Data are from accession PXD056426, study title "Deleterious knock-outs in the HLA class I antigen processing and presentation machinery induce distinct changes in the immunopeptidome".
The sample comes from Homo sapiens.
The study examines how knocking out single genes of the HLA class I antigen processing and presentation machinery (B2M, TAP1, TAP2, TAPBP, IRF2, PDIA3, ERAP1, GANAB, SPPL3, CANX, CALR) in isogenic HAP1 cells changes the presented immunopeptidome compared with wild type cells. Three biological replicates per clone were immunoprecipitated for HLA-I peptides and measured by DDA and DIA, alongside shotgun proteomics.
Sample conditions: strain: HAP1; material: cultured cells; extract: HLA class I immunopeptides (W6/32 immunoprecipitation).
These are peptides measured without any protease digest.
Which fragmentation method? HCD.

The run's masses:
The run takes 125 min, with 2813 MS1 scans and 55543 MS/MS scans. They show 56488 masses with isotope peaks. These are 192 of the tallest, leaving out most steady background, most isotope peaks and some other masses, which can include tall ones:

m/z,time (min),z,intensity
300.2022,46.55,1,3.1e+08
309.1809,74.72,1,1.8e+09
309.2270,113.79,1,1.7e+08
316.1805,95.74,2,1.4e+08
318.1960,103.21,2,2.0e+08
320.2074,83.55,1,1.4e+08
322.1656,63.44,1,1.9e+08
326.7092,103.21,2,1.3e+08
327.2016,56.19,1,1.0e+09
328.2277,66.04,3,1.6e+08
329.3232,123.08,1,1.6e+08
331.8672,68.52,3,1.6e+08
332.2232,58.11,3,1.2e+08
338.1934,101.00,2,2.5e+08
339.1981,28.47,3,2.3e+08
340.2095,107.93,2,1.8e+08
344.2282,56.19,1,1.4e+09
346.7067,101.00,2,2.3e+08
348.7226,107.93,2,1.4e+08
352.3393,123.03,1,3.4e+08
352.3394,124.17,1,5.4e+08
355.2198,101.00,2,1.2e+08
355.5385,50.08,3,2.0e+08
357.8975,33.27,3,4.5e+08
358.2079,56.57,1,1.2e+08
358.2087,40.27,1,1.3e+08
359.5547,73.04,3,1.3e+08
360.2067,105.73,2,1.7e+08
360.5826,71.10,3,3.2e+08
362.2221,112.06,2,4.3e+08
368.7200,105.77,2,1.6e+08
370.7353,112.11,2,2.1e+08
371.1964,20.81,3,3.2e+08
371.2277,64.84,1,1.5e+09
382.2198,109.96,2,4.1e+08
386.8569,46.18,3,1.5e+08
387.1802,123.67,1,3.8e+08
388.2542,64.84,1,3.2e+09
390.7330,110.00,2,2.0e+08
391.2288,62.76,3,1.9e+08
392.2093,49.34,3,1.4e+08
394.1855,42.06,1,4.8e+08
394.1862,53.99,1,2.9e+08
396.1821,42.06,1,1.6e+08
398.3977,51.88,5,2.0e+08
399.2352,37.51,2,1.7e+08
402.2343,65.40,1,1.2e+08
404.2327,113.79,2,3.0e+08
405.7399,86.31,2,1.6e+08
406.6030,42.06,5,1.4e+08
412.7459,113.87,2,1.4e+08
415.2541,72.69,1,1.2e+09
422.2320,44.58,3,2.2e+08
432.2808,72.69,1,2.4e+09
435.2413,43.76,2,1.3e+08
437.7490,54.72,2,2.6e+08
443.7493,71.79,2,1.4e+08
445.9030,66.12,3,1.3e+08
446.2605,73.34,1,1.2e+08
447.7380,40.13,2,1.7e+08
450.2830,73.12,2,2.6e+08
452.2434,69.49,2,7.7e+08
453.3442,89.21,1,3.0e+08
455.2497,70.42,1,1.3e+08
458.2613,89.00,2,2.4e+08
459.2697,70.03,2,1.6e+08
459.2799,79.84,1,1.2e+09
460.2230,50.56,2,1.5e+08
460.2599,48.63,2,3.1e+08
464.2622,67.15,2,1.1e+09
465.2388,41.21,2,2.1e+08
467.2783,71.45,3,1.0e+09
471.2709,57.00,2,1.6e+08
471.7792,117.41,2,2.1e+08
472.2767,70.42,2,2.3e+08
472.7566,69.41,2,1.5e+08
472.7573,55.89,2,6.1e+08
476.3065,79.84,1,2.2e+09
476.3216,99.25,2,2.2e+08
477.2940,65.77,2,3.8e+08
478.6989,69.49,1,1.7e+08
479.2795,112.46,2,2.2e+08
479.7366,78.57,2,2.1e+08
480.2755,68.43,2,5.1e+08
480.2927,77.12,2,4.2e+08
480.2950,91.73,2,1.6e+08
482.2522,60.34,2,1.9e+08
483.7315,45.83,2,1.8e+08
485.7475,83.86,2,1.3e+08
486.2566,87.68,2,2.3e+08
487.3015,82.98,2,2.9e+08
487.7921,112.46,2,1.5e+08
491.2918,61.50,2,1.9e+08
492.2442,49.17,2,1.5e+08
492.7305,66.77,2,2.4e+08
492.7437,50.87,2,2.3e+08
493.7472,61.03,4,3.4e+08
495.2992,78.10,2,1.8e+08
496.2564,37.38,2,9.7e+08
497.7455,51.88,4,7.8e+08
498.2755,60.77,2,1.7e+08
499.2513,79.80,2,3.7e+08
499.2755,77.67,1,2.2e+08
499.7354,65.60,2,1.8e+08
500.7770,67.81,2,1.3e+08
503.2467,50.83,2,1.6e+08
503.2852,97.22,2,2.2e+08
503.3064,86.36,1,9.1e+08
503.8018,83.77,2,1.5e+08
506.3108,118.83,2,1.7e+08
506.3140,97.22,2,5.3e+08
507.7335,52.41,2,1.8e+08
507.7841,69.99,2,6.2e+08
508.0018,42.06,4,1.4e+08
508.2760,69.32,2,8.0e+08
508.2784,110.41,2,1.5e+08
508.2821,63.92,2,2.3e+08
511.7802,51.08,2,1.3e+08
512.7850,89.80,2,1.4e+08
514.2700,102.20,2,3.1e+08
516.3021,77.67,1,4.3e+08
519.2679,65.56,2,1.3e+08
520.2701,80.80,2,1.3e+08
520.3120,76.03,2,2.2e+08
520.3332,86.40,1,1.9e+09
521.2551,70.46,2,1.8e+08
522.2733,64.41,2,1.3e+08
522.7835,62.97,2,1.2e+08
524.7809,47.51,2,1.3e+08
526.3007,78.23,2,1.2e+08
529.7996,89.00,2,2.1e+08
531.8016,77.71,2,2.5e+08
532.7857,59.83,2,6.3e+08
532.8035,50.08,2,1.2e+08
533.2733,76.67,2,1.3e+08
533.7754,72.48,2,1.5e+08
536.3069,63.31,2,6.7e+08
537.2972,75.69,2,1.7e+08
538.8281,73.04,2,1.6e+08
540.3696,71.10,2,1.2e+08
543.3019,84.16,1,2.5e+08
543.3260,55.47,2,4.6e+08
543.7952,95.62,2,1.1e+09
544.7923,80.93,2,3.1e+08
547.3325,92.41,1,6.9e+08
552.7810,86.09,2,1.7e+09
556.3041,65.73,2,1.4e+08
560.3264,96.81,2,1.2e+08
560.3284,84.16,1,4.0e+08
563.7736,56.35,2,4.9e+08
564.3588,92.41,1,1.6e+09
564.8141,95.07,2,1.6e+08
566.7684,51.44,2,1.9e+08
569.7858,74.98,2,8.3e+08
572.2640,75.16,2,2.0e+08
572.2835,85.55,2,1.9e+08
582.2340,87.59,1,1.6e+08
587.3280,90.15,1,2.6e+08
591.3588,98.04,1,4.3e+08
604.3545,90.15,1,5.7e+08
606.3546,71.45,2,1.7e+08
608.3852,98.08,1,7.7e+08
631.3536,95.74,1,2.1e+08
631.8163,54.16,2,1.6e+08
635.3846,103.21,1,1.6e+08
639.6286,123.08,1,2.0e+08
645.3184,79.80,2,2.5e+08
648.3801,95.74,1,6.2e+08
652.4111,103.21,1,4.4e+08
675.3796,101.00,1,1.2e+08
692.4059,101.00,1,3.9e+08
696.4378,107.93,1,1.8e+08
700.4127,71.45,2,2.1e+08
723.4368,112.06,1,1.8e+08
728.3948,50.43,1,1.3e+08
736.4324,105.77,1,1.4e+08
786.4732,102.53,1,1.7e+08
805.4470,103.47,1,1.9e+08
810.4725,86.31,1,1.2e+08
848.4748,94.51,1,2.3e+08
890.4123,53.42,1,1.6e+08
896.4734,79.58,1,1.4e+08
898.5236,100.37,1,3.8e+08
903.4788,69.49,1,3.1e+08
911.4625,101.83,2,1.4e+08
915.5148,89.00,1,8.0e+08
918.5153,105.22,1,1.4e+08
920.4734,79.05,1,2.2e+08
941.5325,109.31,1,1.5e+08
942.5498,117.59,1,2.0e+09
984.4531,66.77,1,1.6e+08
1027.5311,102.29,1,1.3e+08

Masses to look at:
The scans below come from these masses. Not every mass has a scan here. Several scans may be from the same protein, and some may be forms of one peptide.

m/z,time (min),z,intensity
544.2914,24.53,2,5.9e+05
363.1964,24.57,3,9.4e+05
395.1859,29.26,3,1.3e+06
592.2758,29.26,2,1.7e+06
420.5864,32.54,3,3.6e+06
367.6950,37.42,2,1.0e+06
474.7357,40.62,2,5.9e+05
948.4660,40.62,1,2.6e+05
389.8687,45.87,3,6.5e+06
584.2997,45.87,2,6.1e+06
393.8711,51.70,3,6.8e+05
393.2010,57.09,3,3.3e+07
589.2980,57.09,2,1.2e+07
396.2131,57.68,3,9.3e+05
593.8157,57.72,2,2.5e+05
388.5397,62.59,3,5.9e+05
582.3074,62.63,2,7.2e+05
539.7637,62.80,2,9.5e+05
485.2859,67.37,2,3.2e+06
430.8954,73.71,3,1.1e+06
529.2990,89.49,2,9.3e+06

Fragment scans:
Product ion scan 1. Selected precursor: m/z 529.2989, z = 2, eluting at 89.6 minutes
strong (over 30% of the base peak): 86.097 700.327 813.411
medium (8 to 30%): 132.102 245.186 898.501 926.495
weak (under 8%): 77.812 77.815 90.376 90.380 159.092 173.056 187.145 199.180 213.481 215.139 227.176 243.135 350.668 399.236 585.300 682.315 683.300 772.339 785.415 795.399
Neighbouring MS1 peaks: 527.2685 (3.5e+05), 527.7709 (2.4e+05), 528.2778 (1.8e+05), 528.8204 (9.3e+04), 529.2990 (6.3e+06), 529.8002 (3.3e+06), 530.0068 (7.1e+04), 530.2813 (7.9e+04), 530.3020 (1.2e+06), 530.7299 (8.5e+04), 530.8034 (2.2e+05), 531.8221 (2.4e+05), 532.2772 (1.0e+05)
Sequence: REIEGDLLL, probability 99%
Ion assignments:
* 86.097 = immonium L/I
* 700.327 = b6
* 813.411 = b7
* 132.102 = y1
* 926.495 = b8
* 245.186 = y2
* 898.501 = a8
* 785.415 = a7
* 399.236 = b3
* 243.135 = internal-EI
* 173.056 = internal-GD
* 585.300 = b5
* 682.315 = b6-H2O
* 227.176 = y2-H2O
* 215.139 = internal-EI-CO
* 683.300 = b6-NH3
* 795.399 = b7-H2O
* 350.668 = b6²⁺

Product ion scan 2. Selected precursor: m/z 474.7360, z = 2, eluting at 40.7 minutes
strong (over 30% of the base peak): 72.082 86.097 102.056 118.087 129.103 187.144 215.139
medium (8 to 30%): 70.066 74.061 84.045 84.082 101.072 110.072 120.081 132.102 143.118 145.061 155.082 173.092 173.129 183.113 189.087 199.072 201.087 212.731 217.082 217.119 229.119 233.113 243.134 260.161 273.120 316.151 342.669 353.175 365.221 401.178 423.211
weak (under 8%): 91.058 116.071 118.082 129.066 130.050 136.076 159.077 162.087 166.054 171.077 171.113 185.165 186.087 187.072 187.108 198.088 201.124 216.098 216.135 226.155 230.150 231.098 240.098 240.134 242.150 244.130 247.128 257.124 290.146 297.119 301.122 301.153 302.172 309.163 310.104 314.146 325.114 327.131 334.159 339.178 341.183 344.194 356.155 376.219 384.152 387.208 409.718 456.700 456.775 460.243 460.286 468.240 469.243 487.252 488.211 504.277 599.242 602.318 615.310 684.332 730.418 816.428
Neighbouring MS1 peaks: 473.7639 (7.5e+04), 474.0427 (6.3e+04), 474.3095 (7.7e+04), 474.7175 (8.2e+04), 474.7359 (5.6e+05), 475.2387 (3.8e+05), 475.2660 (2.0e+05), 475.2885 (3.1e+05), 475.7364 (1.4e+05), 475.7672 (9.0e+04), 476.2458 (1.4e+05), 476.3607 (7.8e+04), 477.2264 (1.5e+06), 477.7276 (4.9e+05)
Sequence: TLSGQQSEV, probability 99%
Ion assignments:
* 187.144 = a2
* 118.087 = y1
* 72.082 = immonium V
* 86.097 = immonium L/I
* 102.056 = immonium E
* 215.139 = b2
* 101.072 = immonium Q
* 84.045 = immonium E-H2O
* 229.119 = y2-H2O
* 273.120 = internal-SGQ
* 74.061 = a1
* 316.151 = y3-H2O
* 401.178 = internal-SGQQ
* 469.243 = b5-H2O
* 615.310 = b6
* 341.183 = b4-H2O
* 487.252 = b5
* 314.146 = internal-GQQ
* 684.332 = b7-H2O
* 302.172 = b3
* 334.159 = y3
* 247.128 = y2

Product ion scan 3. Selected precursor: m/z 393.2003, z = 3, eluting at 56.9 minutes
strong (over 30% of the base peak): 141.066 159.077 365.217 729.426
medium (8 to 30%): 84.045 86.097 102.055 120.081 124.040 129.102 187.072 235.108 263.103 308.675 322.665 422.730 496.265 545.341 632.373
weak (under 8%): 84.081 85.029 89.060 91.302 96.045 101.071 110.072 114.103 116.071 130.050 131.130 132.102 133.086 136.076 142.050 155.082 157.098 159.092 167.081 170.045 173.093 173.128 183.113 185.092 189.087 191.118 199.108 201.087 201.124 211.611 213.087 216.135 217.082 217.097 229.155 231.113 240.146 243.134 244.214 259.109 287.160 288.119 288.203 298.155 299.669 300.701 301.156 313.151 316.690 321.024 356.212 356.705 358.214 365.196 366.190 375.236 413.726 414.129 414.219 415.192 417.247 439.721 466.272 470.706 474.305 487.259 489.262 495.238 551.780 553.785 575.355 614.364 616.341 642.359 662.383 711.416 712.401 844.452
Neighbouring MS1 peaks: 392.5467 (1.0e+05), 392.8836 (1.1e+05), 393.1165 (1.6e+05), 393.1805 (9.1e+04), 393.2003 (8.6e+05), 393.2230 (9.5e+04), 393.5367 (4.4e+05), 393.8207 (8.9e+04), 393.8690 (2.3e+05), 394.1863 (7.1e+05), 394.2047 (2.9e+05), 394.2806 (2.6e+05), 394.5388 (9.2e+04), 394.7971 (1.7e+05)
Sequence: GEFDPSKERL, probability 99%
Ion assignments:
* 365.217 = y6²⁺
* 159.077 = a2
* 729.426 = y6
* 120.081 = immonium F
* 632.373 = y5
* 187.072 = b2
* 86.097 = immonium L/I
* 102.055 = immonium E
* 422.730 = y7²⁺
* 235.108 = internal-FD-CO
* 263.103 = internal-FD
* 496.265 = y8²⁺
* 545.341 = y4
* 84.045 = immonium E-H2O
* 417.247 = y3
* 356.212 = y6-H2O²⁺
* 185.092 = internal-PS
* 316.690 = y5²⁺
* 132.102 = y1
* 157.098 = internal-PS-CO
* 84.081 = immonium K-NH3
* 551.780 = y9-H2O²⁺
* 288.203 = y2
* 614.364 = y5-H2O
* 356.705 = y6-NH3²⁺
* 413.726 = y7-H2O²⁺
* 712.401 = y6-NH3
* 844.452 = y7
* 711.416 = y6-H2O
* 167.081 = internal-PS-H2O
* 213.087 = internal-DP
* 216.135 = internal-SK
* 414.219 = y7-NH3²⁺
* 487.259 = y8-H2O²⁺

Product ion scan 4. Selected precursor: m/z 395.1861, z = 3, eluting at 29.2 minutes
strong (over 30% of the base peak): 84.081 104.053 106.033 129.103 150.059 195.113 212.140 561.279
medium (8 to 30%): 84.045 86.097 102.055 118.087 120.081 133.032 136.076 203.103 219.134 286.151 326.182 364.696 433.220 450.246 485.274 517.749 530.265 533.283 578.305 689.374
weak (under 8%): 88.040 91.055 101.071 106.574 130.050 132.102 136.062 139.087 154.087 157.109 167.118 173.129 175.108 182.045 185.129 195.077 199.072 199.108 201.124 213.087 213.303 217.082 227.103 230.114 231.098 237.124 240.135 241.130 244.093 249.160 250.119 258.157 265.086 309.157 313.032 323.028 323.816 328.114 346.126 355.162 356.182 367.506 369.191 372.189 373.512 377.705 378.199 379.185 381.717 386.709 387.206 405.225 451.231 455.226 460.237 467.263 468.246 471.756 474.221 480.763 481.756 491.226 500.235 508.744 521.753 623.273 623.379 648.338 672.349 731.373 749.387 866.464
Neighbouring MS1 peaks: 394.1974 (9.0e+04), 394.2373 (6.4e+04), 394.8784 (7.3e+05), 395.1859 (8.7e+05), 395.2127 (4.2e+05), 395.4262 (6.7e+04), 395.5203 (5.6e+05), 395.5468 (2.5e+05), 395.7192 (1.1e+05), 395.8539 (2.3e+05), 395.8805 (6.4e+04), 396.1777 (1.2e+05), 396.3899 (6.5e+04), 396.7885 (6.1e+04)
Sequence: REFQKTEDM, probability 99%
Ion assignments:
* 150.059 = y1
* 104.053 = immonium M
* 561.279 = b4
* 84.081 = immonium K-NH3
* 120.081 = immonium F
* 286.151 = b2
* 84.045 = immonium E-H2O
* 433.220 = b3
* 689.374 = b5
* 517.749 = b8²⁺
* 533.283 = a4
* 102.055 = immonium E
* 386.709 = b6-H2O²⁺
* 88.040 = immonium D
* 405.225 = a3
* 508.744 = b8-H2O²⁺
* 460.237 = b7²⁺
* 101.071 = immonium Q
* 346.126 = internal-TED
* 265.086 = y2
* 623.273 = y5
* 387.206 = b6-NH3²⁺
* 672.349 = b5-NH3
* 451.231 = b7-H2O²⁺
* 328.114 = internal-TED-H2O
* 258.157 = a2
* 474.221 = internal-KTED

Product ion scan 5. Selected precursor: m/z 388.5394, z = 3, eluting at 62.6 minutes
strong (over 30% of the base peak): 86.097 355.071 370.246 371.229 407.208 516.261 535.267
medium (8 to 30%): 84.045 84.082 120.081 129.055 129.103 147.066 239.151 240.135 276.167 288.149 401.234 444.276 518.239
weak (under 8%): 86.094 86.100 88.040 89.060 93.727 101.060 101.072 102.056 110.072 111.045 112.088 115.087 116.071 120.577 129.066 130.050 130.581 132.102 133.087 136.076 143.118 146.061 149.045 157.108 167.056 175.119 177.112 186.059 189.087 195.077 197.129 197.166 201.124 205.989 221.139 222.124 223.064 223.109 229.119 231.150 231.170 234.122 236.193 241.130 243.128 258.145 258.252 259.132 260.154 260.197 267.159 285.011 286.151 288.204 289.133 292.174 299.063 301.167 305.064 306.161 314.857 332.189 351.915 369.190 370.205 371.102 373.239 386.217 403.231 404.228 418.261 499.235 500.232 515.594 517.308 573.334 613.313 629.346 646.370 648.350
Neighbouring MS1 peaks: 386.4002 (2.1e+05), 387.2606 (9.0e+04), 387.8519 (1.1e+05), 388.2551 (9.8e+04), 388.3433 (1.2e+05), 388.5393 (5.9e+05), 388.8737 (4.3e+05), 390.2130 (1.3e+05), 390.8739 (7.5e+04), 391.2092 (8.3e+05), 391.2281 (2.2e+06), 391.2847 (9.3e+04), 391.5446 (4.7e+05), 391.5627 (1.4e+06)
Sequence: RMIDIQTRM, probability 99%
Ion assignments:
* 516.261 = b4
* 86.097 = immonium L/I
* 535.267 = y4
* 407.208 = y3
* 518.239 = y4-NH3
* 84.045 = immonium Q-NH3
* 288.149 = b2
* 401.234 = b3
* 101.072 = immonium Q
* 88.040 = immonium D
* 259.132 = y4-H2O²⁺
* 629.346 = b5
* 499.235 = b4-NH3
* 373.239 = a3
* 289.133 = y2-NH3
* 201.124 = internal-ID-CO
* 306.161 = y2
* 648.350 = y5
* 260.154 = a2
* 229.119 = internal-ID
* 386.217 = internal-QTR
* 112.088 = immonium R-NH3

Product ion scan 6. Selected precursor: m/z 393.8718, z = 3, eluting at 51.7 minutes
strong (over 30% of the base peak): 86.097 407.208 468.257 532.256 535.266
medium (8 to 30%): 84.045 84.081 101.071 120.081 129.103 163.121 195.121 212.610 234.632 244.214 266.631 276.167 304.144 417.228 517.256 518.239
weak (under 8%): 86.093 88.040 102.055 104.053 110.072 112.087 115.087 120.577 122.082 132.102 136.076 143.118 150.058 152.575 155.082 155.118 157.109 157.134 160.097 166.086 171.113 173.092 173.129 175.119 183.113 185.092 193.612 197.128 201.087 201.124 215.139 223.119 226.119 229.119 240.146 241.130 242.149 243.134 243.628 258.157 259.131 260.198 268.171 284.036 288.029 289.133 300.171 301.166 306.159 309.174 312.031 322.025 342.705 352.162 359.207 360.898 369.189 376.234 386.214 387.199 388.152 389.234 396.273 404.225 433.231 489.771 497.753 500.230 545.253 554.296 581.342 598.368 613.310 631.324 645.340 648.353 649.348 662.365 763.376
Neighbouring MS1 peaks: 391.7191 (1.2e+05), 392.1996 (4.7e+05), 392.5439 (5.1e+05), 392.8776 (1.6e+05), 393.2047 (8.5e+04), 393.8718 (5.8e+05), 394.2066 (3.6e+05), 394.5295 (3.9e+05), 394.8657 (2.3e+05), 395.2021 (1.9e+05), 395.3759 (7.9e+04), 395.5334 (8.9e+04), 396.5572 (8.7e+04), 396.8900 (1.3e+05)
Against scan 5, this peptide measures about 16.00 Da heavier. The peaks in common include that scan's y2, y3, y4 and y5. Shifted by that mass: that scan's b2 to 304.144, b3 to 417.228, b4 to 532.256, b5 to 645.340.
Sequence: RM[Oxidation]IDIQTRM, probability 99%
Ion assignments:
* 86.097 = immonium L/I
* 532.256 = b4
* 535.266 = y4
* 468.257 = b4-CH4SO
* 407.208 = y3
* 518.239 = y4-NH3
* 304.144 = b2
* 84.045 = immonium Q-NH3
* 417.228 = b3
* 101.071 = immonium Q
* 266.631 = b4²⁺
* 517.256 = y4-H2O
* 648.353 = y5
* 88.040 = immonium D
* 201.124 = internal-ID-CO
* 645.340 = b5
* 229.119 = internal-ID
* 389.234 = a3
* 259.131 = y4-H2O²⁺
* 289.133 = y2-NH3
* 387.199 = b6²⁺
* 240.146 = b2-CH4SO
* 581.342 = b5-CH4SO
* 306.159 = y2
* 258.157 = internal-TR
* 763.376 = y6
* 386.214 = internal-QTR
* 112.087 = immonium R-NH3
* 104.053 = immonium M
* 152.575 = b2²⁺
* 150.058 = y1
* 631.324 = y5-NH3
* 242.149 = internal-IQ

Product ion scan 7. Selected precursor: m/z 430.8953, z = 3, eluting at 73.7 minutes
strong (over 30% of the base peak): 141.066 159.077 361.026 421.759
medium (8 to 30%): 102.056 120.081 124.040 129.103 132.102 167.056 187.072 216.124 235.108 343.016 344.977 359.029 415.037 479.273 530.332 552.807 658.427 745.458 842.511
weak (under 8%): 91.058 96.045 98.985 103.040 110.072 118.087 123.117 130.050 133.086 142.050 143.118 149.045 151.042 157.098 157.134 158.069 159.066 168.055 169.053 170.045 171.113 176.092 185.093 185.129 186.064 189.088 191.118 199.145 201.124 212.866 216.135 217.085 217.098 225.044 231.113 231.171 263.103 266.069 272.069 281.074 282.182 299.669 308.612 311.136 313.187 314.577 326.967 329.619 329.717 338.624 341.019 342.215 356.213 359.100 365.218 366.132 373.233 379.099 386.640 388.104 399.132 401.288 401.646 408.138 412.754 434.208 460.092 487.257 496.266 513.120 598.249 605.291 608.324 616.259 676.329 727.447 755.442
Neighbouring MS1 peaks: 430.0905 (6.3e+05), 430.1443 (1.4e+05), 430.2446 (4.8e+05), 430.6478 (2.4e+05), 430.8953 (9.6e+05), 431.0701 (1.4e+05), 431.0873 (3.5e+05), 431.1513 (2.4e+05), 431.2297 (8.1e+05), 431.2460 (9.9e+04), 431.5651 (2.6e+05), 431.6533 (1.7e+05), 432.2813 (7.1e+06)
Relative to scan 3, the neutral mass is about 113.09 Da heavier. The peaks in common include that scan's b2 and y1. Shifted by that mass, divided by the ion's charge: scan 3's y2 to 401.288 (y3 here), y3 to 530.332 (y4 here), y4 to 658.427 (y5 here), y5 to 745.458 (y6 here), y5²⁺ to 373.233 (y6²⁺ here).
Sequence: GEFDPSKERLL, probability 99%
Ion assignments:
* 421.759 = y7²⁺
* 159.077 = a2
* 120.081 = immonium F
* 187.072 = b2
* 745.458 = y6
* 842.511 = y7
* 102.056 = immonium E
* 552.807 = y9²⁺
* 479.273 = y8²⁺
* 658.427 = y5
* 132.102 = y1
* 530.332 = y4
* 373.233 = y6²⁺
* 412.754 = y7-H2O²⁺
* 608.324 = y10-H2O²⁺
* 401.288 = y3
* 329.717 = y5²⁺
* 313.187 = internal-PSK
* 727.447 = y6-H2O

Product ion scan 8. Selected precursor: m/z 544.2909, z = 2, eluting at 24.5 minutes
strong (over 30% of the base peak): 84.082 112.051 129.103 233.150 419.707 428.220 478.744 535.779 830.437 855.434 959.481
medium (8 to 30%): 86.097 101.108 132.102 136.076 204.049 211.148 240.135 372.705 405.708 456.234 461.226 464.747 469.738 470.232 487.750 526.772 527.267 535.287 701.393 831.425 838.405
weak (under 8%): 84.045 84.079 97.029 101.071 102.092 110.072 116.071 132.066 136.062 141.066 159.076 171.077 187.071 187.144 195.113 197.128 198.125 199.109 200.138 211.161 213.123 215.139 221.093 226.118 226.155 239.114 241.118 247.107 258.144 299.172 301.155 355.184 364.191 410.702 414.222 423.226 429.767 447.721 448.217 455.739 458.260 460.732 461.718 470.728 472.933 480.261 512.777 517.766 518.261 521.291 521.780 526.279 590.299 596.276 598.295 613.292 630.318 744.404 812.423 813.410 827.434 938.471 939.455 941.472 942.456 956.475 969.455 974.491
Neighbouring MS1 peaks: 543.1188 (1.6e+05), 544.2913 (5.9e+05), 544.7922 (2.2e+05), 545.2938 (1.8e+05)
Sequence: KEERSPQTL, probability 99%
Ion assignments:
* 84.082 = immonium K-NH3
* 959.481 = y8
* 419.707 = b7-NH3²⁺
* 233.150 = y2
* 428.220 = b7²⁺
* 535.779 = precursor-NH3²⁺
* 478.744 = b8²⁺
* 830.437 = y7
* 855.434 = b7
* 535.287 = precursor-H2O²⁺
* 469.738 = b8-H2O²⁺
* 470.232 = b8-NH3²⁺
* 86.097 = immonium L/I
* 132.102 = y1
* 240.135 = b2-H2O
* 838.405 = b7-NH3
* 701.393 = y6
* 101.108 = a1
* 942.456 = y8-NH3
* 364.191 = b6²⁺
* 226.118 = internal-PQ
* 101.071 = immonium Q
* 215.139 = y2-H2O
* 84.045 = immonium E-H2O
* 458.260 = y4
* 630.318 = b5
* 956.475 = b8
* 258.144 = b2
* 241.118 = b2-NH3
* 941.472 = y8-H2O
* 827.434 = a7
* 812.423 = y7-H2O
* 613.292 = b5-NH3
* 938.471 = b8-H2O
* 939.455 = b8-NH3
* 198.125 = internal-PQ-CO
* 813.410 = y7-NH3
* 355.184 = b6-H2O²⁺

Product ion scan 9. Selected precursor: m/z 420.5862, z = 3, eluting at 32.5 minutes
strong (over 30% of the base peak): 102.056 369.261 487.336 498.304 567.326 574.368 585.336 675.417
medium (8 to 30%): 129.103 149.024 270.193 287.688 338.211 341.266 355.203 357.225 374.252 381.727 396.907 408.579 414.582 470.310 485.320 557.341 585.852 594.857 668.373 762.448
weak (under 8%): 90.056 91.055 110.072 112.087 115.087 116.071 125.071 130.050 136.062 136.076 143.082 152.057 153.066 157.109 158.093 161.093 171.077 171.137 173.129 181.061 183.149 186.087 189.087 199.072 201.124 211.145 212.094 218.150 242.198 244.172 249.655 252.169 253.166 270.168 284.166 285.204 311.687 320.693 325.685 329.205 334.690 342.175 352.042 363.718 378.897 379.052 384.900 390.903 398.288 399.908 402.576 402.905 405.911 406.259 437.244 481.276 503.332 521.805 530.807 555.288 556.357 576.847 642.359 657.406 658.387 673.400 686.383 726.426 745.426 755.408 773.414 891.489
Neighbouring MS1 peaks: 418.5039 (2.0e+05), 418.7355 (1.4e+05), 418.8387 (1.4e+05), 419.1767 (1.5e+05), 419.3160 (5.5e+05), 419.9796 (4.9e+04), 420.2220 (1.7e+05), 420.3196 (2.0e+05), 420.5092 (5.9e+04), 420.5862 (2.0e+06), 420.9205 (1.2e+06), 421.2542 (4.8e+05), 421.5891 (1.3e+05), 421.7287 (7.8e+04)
Sequence: RLVESTSLRKA, probability 99%
Ion assignments:
* 574.368 = y5
* 498.304 = b4
* 369.261 = b3
* 585.336 = b5
* 102.056 = immonium E
* 487.336 = y4
* 567.326 = b5-H2O
* 675.417 = y6
* 270.193 = b2
* 762.448 = y7
* 287.688 = y5²⁺
* 557.341 = y5-NH3
* 338.211 = y6²⁺
* 470.310 = y4-NH3
* 374.252 = y3
* 414.582 = precursor-H2O³⁺
* 341.266 = a3
* 381.727 = y7²⁺
* 585.852 = b10²⁺
* 485.320 = internal-SLRK
* 668.373 = b6-H2O
* 357.225 = y3-NH3
* 686.383 = b6
* 658.387 = y6-NH3
* 171.077 = internal-ST-H2O
* 161.093 = internal-ST-CO
* 244.172 = y4²⁺
* 218.150 = y2
* 201.124 = y2-NH3
* 398.288 = internal-LRK
* 329.205 = y6-H2O²⁺
* 521.805 = b9²⁺
* 891.489 = y8
* 556.357 = y5-H2O
* 284.166 = b5-H2O²⁺
* 189.087 = internal-ST
* 576.847 = b10-H2O²⁺
* 773.414 = b7
* 249.655 = b4²⁺
* 253.166 = b2-NH3
* 112.087 = immonium R-NH3
* 334.690 = b6-H2O²⁺
* 242.198 = a2
* 437.244 = y8-H2O²⁺
* 745.426 = y7-NH3
* 90.056 = y1
* 755.408 = b7-H2O
* 481.276 = b4-NH3
* 285.204 = internal-RK
* 657.406 = y6-H2O

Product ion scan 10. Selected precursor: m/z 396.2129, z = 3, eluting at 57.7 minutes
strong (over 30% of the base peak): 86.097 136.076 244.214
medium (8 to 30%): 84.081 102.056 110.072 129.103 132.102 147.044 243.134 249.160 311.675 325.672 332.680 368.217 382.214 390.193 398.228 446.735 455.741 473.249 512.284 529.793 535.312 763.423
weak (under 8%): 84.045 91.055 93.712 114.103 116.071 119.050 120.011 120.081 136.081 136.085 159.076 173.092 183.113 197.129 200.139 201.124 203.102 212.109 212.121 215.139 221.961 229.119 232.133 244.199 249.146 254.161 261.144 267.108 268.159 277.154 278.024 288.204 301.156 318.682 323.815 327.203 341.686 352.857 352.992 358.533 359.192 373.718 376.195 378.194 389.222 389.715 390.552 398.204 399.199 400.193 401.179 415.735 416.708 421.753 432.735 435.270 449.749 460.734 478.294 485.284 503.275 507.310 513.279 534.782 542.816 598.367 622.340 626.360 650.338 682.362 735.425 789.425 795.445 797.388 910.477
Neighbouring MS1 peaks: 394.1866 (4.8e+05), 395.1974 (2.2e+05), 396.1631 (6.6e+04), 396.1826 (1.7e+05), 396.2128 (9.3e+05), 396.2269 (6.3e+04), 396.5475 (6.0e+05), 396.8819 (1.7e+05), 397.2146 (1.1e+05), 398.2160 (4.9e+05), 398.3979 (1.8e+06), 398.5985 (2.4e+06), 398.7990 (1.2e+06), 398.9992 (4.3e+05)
Sequence: YIDQRIHEL, probability 99%
Ion assignments:
* 136.076 = immonium Y
* 86.097 = immonium L/I
* 249.160 = a2
* 455.741 = y7²⁺
* 398.228 = y6²⁺
* 243.134 = y2-H2O
* 512.284 = y8²⁺
* 110.072 = immonium H
* 446.735 = y7-H2O²⁺
* 535.312 = internal-QRIH
* 102.056 = immonium E
* 132.102 = y1
* 910.477 = y7
* 389.222 = y6-H2O²⁺
* 84.045 = immonium E-H2O
* 513.279 = internal-IDQR
* 389.715 = y6-NH3²⁺
* 795.445 = y6
* 400.193 = internal-DQR
* 267.108 = internal-HE
* 277.154 = b2
* 261.144 = y2
* 398.204 = y3
* 789.425 = b6
* 503.275 = y8-H2O²⁺
* 229.119 = internal-ID
* 201.124 = internal-ID-CO

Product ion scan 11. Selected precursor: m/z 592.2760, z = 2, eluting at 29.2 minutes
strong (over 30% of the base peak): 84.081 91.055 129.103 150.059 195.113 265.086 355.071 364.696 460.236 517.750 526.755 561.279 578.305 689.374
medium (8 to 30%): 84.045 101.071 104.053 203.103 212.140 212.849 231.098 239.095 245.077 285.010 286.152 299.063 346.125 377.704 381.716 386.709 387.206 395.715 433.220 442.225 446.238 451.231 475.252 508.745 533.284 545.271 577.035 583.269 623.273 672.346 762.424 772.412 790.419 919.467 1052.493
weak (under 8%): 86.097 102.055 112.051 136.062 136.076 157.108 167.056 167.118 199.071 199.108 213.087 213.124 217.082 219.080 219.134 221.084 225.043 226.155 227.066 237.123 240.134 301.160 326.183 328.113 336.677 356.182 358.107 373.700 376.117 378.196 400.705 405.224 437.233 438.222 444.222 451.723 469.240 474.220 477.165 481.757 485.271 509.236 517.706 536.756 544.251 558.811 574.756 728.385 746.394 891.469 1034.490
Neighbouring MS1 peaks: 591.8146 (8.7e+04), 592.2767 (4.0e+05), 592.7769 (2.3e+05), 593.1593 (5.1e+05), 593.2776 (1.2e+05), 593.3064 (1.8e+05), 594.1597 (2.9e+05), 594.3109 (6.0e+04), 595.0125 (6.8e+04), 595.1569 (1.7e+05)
The same neutral mass as scan 4, in a different charge state and at about the same time. Recurring here: scan 4's b3, b4, b5, b7²⁺, b8²⁺, y1, y2 and y5.
Sequence: REFQKTEDM, probability 99%
Ion assignments:
* 517.750 = b8²⁺
* 689.374 = b5
* 561.279 = b4
* 460.236 = b7²⁺
* 150.059 = y1
* 265.086 = y2
* 84.081 = immonium K-NH3
* 451.231 = b7-H2O²⁺
* 231.098 = internal-TE
* 395.715 = b6²⁺
* 583.269 = precursor-H2O²⁺
* 386.709 = b6-H2O²⁺
* 346.125 = internal-TED
* 508.745 = b8-H2O²⁺
* 433.220 = b3
* 672.346 = b5-NH3
* 790.419 = b6
* 623.273 = y5
* 919.467 = b7
* 533.284 = a4
* 245.077 = internal-ED
* 203.103 = internal-TE-CO
* 84.045 = immonium E-H2O
* 104.053 = immonium M
* 772.412 = b6-H2O
* 286.152 = b2
* 762.424 = a6
* 387.206 = b6-NH3²⁺
* 101.071 = immonium Q
* 1034.490 = b8
* 102.055 = immonium E
* 405.224 = a3
* 509.236 = b8-NH3²⁺
* 213.087 = internal-TE-H2O
* 451.723 = b7-NH3²⁺
* 376.117 = y3-H2O
* 544.251 = b4-NH3
* 336.677 = b5-NH3²⁺
* 328.113 = internal-TED-H2O
* 474.220 = internal-KTED
* 217.082 = internal-ED-CO
* 227.066 = internal-ED-H2O
* 477.165 = y4-H2O
* 891.469 = a7

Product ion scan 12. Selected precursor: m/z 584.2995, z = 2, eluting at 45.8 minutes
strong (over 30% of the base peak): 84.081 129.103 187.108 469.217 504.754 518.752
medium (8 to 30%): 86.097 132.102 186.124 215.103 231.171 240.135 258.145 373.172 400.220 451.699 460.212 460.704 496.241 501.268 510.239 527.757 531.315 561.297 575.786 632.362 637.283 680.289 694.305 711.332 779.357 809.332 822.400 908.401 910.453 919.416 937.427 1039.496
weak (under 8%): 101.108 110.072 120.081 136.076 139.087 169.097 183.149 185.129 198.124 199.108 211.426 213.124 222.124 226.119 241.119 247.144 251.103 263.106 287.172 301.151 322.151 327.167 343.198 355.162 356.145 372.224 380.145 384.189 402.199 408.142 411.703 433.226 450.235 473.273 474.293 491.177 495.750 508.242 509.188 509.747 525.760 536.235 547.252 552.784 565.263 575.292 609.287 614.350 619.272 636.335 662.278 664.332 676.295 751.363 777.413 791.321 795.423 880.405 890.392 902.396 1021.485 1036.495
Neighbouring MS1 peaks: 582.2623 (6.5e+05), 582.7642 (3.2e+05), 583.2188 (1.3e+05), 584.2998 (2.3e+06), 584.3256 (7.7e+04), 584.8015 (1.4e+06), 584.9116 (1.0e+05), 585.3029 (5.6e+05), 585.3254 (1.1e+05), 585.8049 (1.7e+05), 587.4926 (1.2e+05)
Sequence: KEDYTGKDVL, probability 99%
Ion assignments:
* 469.217 = b8²⁺
* 84.081 = immonium K-NH3
* 518.752 = b9²⁺
* 187.108 = internal-DV-CO
* 460.704 = b8-NH3²⁺
* 240.135 = b2-H2O
* 937.427 = b8
* 822.400 = b7
* 215.103 = internal-DV
* 460.212 = b8-H2O²⁺
* 231.171 = y2
* 919.416 = b8-H2O
* 373.172 = b3
* 132.102 = y1
* 510.239 = b9-NH3²⁺
* 694.305 = b6
* 186.124 = internal-GK
* 910.453 = y8
* 575.786 = precursor-NH3²⁺
* 531.315 = y5
* 258.145 = b2
* 1039.496 = y9
* 400.220 = internal-GKDV
* 86.097 = immonium L/I
* 632.362 = y6
* 637.283 = b5
* 101.108 = a1
* 795.423 = y7
* 287.172 = internal-TGK
* 241.119 = b2-NH3
* 536.235 = b4
* 136.076 = immonium Y
* 575.292 = precursor-H2O²⁺
* 619.272 = b5-H2O
* 355.162 = b3-H2O
* 1036.495 = b9
* 474.293 = y4
* 301.151 = internal-GKD
* 402.199 = internal-TGKD
* 1021.485 = y9-H2O
* 509.747 = b9-H2O²⁺
* 356.145 = b3-NH3
* 380.145 = internal-DYT
* 508.242 = a4
* 343.198 = internal-KDV
* 676.295 = b6-H2O
* 411.703 = b7²⁺
* 450.235 = internal-YTGK
* 609.287 = a5
* 408.142 = internal-EDY
* 509.188 = internal-EDYT
* 614.350 = y6-H2O
* 777.413 = y7-H2O

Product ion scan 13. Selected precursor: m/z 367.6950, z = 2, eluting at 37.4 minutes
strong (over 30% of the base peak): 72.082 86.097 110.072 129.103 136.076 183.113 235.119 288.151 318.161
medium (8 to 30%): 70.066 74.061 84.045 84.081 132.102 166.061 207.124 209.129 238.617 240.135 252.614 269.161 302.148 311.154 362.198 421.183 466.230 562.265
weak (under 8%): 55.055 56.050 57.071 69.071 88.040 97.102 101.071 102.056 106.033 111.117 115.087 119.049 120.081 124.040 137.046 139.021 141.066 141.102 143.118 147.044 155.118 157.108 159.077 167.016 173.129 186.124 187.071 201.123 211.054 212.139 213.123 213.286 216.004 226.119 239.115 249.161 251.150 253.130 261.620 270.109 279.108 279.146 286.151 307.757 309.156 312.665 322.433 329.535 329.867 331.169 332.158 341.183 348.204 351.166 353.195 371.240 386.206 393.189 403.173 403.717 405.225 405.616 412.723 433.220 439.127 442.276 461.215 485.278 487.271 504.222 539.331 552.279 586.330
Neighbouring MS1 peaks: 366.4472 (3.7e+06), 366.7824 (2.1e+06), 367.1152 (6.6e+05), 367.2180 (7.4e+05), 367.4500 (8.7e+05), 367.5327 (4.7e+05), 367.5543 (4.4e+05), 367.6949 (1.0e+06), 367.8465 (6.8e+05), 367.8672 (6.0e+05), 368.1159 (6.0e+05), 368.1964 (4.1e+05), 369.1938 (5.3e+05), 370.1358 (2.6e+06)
Sequence: no confident match

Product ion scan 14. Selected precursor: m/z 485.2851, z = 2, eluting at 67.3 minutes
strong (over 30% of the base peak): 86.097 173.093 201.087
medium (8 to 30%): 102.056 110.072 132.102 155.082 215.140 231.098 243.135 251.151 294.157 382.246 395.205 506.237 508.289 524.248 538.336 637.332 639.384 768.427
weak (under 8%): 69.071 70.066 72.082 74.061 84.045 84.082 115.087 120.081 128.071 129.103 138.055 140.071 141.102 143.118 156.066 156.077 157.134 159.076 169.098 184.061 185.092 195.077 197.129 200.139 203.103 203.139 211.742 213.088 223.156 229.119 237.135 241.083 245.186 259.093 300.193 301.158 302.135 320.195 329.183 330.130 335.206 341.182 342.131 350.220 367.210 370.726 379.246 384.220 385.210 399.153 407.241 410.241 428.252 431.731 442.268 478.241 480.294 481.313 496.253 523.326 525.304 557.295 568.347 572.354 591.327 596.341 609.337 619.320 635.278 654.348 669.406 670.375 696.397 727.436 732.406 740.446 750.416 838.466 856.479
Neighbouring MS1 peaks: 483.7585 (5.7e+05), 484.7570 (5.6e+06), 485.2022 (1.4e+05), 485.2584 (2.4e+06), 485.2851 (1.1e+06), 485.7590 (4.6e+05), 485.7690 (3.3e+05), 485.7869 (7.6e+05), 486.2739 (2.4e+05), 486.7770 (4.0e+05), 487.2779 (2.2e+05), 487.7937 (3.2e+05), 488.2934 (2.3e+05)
Sequence: IEAKVEPAL, probability 99%
Ion assignments:
* 86.097 = immonium L/I
* 102.056 = immonium E
* 132.102 = y1
* 215.140 = a2
* 243.135 = b2
* 70.066 = immonium P
* 300.193 = y3
* 727.436 = y7
* 428.252 = internal-EAKV
* 84.045 = immonium E-H2O
* 72.082 = immonium V
* 670.375 = b6
* 84.082 = immonium K-NH3
* 856.479 = y8
* 838.466 = b8
* 203.139 = y2
* 384.220 = b7²⁺
* 329.183 = internal-EAK
* 442.268 = b4
* 523.326 = b5-H2O

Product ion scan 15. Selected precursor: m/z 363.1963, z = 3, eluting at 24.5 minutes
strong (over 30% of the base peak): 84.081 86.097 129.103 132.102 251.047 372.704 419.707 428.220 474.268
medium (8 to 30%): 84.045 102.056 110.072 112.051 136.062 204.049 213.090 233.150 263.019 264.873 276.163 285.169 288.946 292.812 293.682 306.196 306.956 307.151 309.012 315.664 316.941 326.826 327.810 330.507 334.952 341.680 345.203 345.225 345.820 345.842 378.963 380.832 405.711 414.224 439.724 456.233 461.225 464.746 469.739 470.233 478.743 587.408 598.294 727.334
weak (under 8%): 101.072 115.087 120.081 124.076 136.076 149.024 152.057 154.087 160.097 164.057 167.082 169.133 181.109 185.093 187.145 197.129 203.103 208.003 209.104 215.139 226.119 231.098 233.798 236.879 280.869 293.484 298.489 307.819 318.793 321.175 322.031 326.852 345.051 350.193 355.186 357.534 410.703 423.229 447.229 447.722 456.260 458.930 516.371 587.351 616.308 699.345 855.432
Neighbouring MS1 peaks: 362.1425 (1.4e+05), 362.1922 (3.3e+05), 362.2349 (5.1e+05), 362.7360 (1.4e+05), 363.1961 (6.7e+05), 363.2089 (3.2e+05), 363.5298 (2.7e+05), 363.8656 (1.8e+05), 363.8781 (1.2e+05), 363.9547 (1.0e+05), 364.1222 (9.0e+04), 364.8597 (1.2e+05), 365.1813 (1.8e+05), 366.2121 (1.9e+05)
The same neutral mass as scan 8, in a different charge state and at about the same time. The peaks in common include scan 8's b7, b7²⁺, b8²⁺, y1 and y2.
Sequence: KEERSPQTL, probability 90%
Ion assignments:
* 86.097 = immonium L/I
* 84.081 = immonium K-NH3
* 132.102 = y1
* 419.707 = b7-NH3²⁺
* 428.220 = b7²⁺
* 84.045 = immonium E-H2O
* 469.739 = b8-H2O²⁺
* 233.150 = y2
* 470.233 = b8-NH3²⁺
* 478.743 = b8²⁺
* 307.151 = b5-NH3²⁺
* 315.664 = b5²⁺
* 102.056 = immonium E
* 185.093 = b3-H2O²⁺
* 355.186 = b6-H2O²⁺
* 855.432 = b7
* 215.139 = y2-H2O
* 101.072 = immonium Q

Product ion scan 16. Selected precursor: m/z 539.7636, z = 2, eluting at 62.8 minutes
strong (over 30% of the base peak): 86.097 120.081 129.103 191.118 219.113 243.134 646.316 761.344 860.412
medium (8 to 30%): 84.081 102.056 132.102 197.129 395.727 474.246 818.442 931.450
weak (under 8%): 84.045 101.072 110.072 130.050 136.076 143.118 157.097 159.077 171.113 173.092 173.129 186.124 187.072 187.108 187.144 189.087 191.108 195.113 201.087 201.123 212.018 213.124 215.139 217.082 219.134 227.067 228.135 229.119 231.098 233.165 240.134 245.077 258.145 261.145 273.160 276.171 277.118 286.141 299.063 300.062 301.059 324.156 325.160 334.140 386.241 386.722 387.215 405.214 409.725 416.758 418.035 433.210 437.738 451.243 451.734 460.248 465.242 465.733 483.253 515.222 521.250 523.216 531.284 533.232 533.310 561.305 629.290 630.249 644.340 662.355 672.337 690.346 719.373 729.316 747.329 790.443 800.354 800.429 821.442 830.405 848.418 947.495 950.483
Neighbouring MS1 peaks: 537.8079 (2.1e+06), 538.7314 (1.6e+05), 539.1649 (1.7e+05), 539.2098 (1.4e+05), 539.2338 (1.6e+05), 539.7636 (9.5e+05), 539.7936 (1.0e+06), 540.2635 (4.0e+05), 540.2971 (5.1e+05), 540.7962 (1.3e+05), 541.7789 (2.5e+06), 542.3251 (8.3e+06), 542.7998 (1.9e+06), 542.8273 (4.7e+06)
Sequence: FAVDNREDL, probability 99%
Ion assignments:
* 120.081 = immonium F
* 191.118 = a2
* 860.412 = y7
* 219.113 = b2
* 761.344 = y6
* 86.097 = immonium L/I
* 646.316 = y5
* 132.102 = y1
* 931.450 = y8
* 102.056 = immonium E
* 229.119 = y2-H2O
* 143.118 = internal-AV-CO
* 84.045 = immonium E-H2O
* 515.222 = internal-DNRE
* 433.210 = b4
* 405.214 = a4
* 217.082 = internal-ED-CO
* 245.077 = internal-ED
* 286.141 = internal-AVD
* 227.067 = internal-ED-H2O
* 629.290 = y5-NH3
* 171.113 = internal-AV
Likely interfering peptide: KEKFEGVEL (2+, m/z 539.79): b2 258.145, y2 261.145, b3 386.241, b4 533.310, b5 662.355, b6 719.373, b7 818.442, y7 821.442, y8 950.483

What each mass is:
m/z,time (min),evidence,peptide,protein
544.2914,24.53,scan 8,KEERSPQTL,SYMPK
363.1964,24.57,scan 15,KEERSPQTL,SYMPK
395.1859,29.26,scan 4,REFQKTEDM,LRCH3
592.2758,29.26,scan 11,REFQKTEDM,LRCH3
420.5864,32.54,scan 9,RLVESTSLRKA,MLH1
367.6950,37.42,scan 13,unknown,-
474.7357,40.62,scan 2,TLSGQQSEV,MLH1
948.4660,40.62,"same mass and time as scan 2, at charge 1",TLSGQQSEV,MLH1
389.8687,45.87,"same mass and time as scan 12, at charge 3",KEDYTGKDVL,SMS
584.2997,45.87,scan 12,KEDYTGKDVL,SMS
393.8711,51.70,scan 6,RM[Oxidation]IDIQTRM,BUD23
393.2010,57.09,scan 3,GEFDPSKERL,CCDC106
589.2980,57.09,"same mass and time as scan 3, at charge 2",GEFDPSKERL,CCDC106
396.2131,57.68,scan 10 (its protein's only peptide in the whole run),YIDQRIHEL,PAAT (rests on one peptide)
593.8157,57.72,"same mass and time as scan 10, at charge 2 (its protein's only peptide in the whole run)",YIDQRIHEL,PAAT (rests on one peptide)
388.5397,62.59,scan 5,RMIDIQTRM,BUD23
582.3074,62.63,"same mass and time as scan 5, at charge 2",RMIDIQTRM,BUD23
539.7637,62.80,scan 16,FAVDNREDL,RTKN2
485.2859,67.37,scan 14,IEAKVEPAL,RTKN2
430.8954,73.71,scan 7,GEFDPSKERLL,CCDC106
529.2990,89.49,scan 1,REIEGDLLL,BUD23

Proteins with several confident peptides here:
- Scans 1, 5 and 6: 2 peptides of 18S rRNA (guanine-N(7))-methyltransferase (BUD23, O43709). These scans cover residues 31-39 and 94-102 of its 281 residues.
- Scans 2 and 9: 2 peptides of DNA mismatch repair protein Mlh1 (MLH1, P40692). These scans cover residues 265-275 and 696-704 of its 756 residues.
- Scans 3 and 7: 2 peptides of Coiled-coil domain-containing protein 106 (CCDC106, Q9BWC9). These scans cover residues 234-244 of its 280 residues.
- Scans 14 and 16: 2 peptides of Rhotekin-2 (RTKN2, Q8IZC4). These scans cover residues 326-334 and 373-381 of its 609 residues.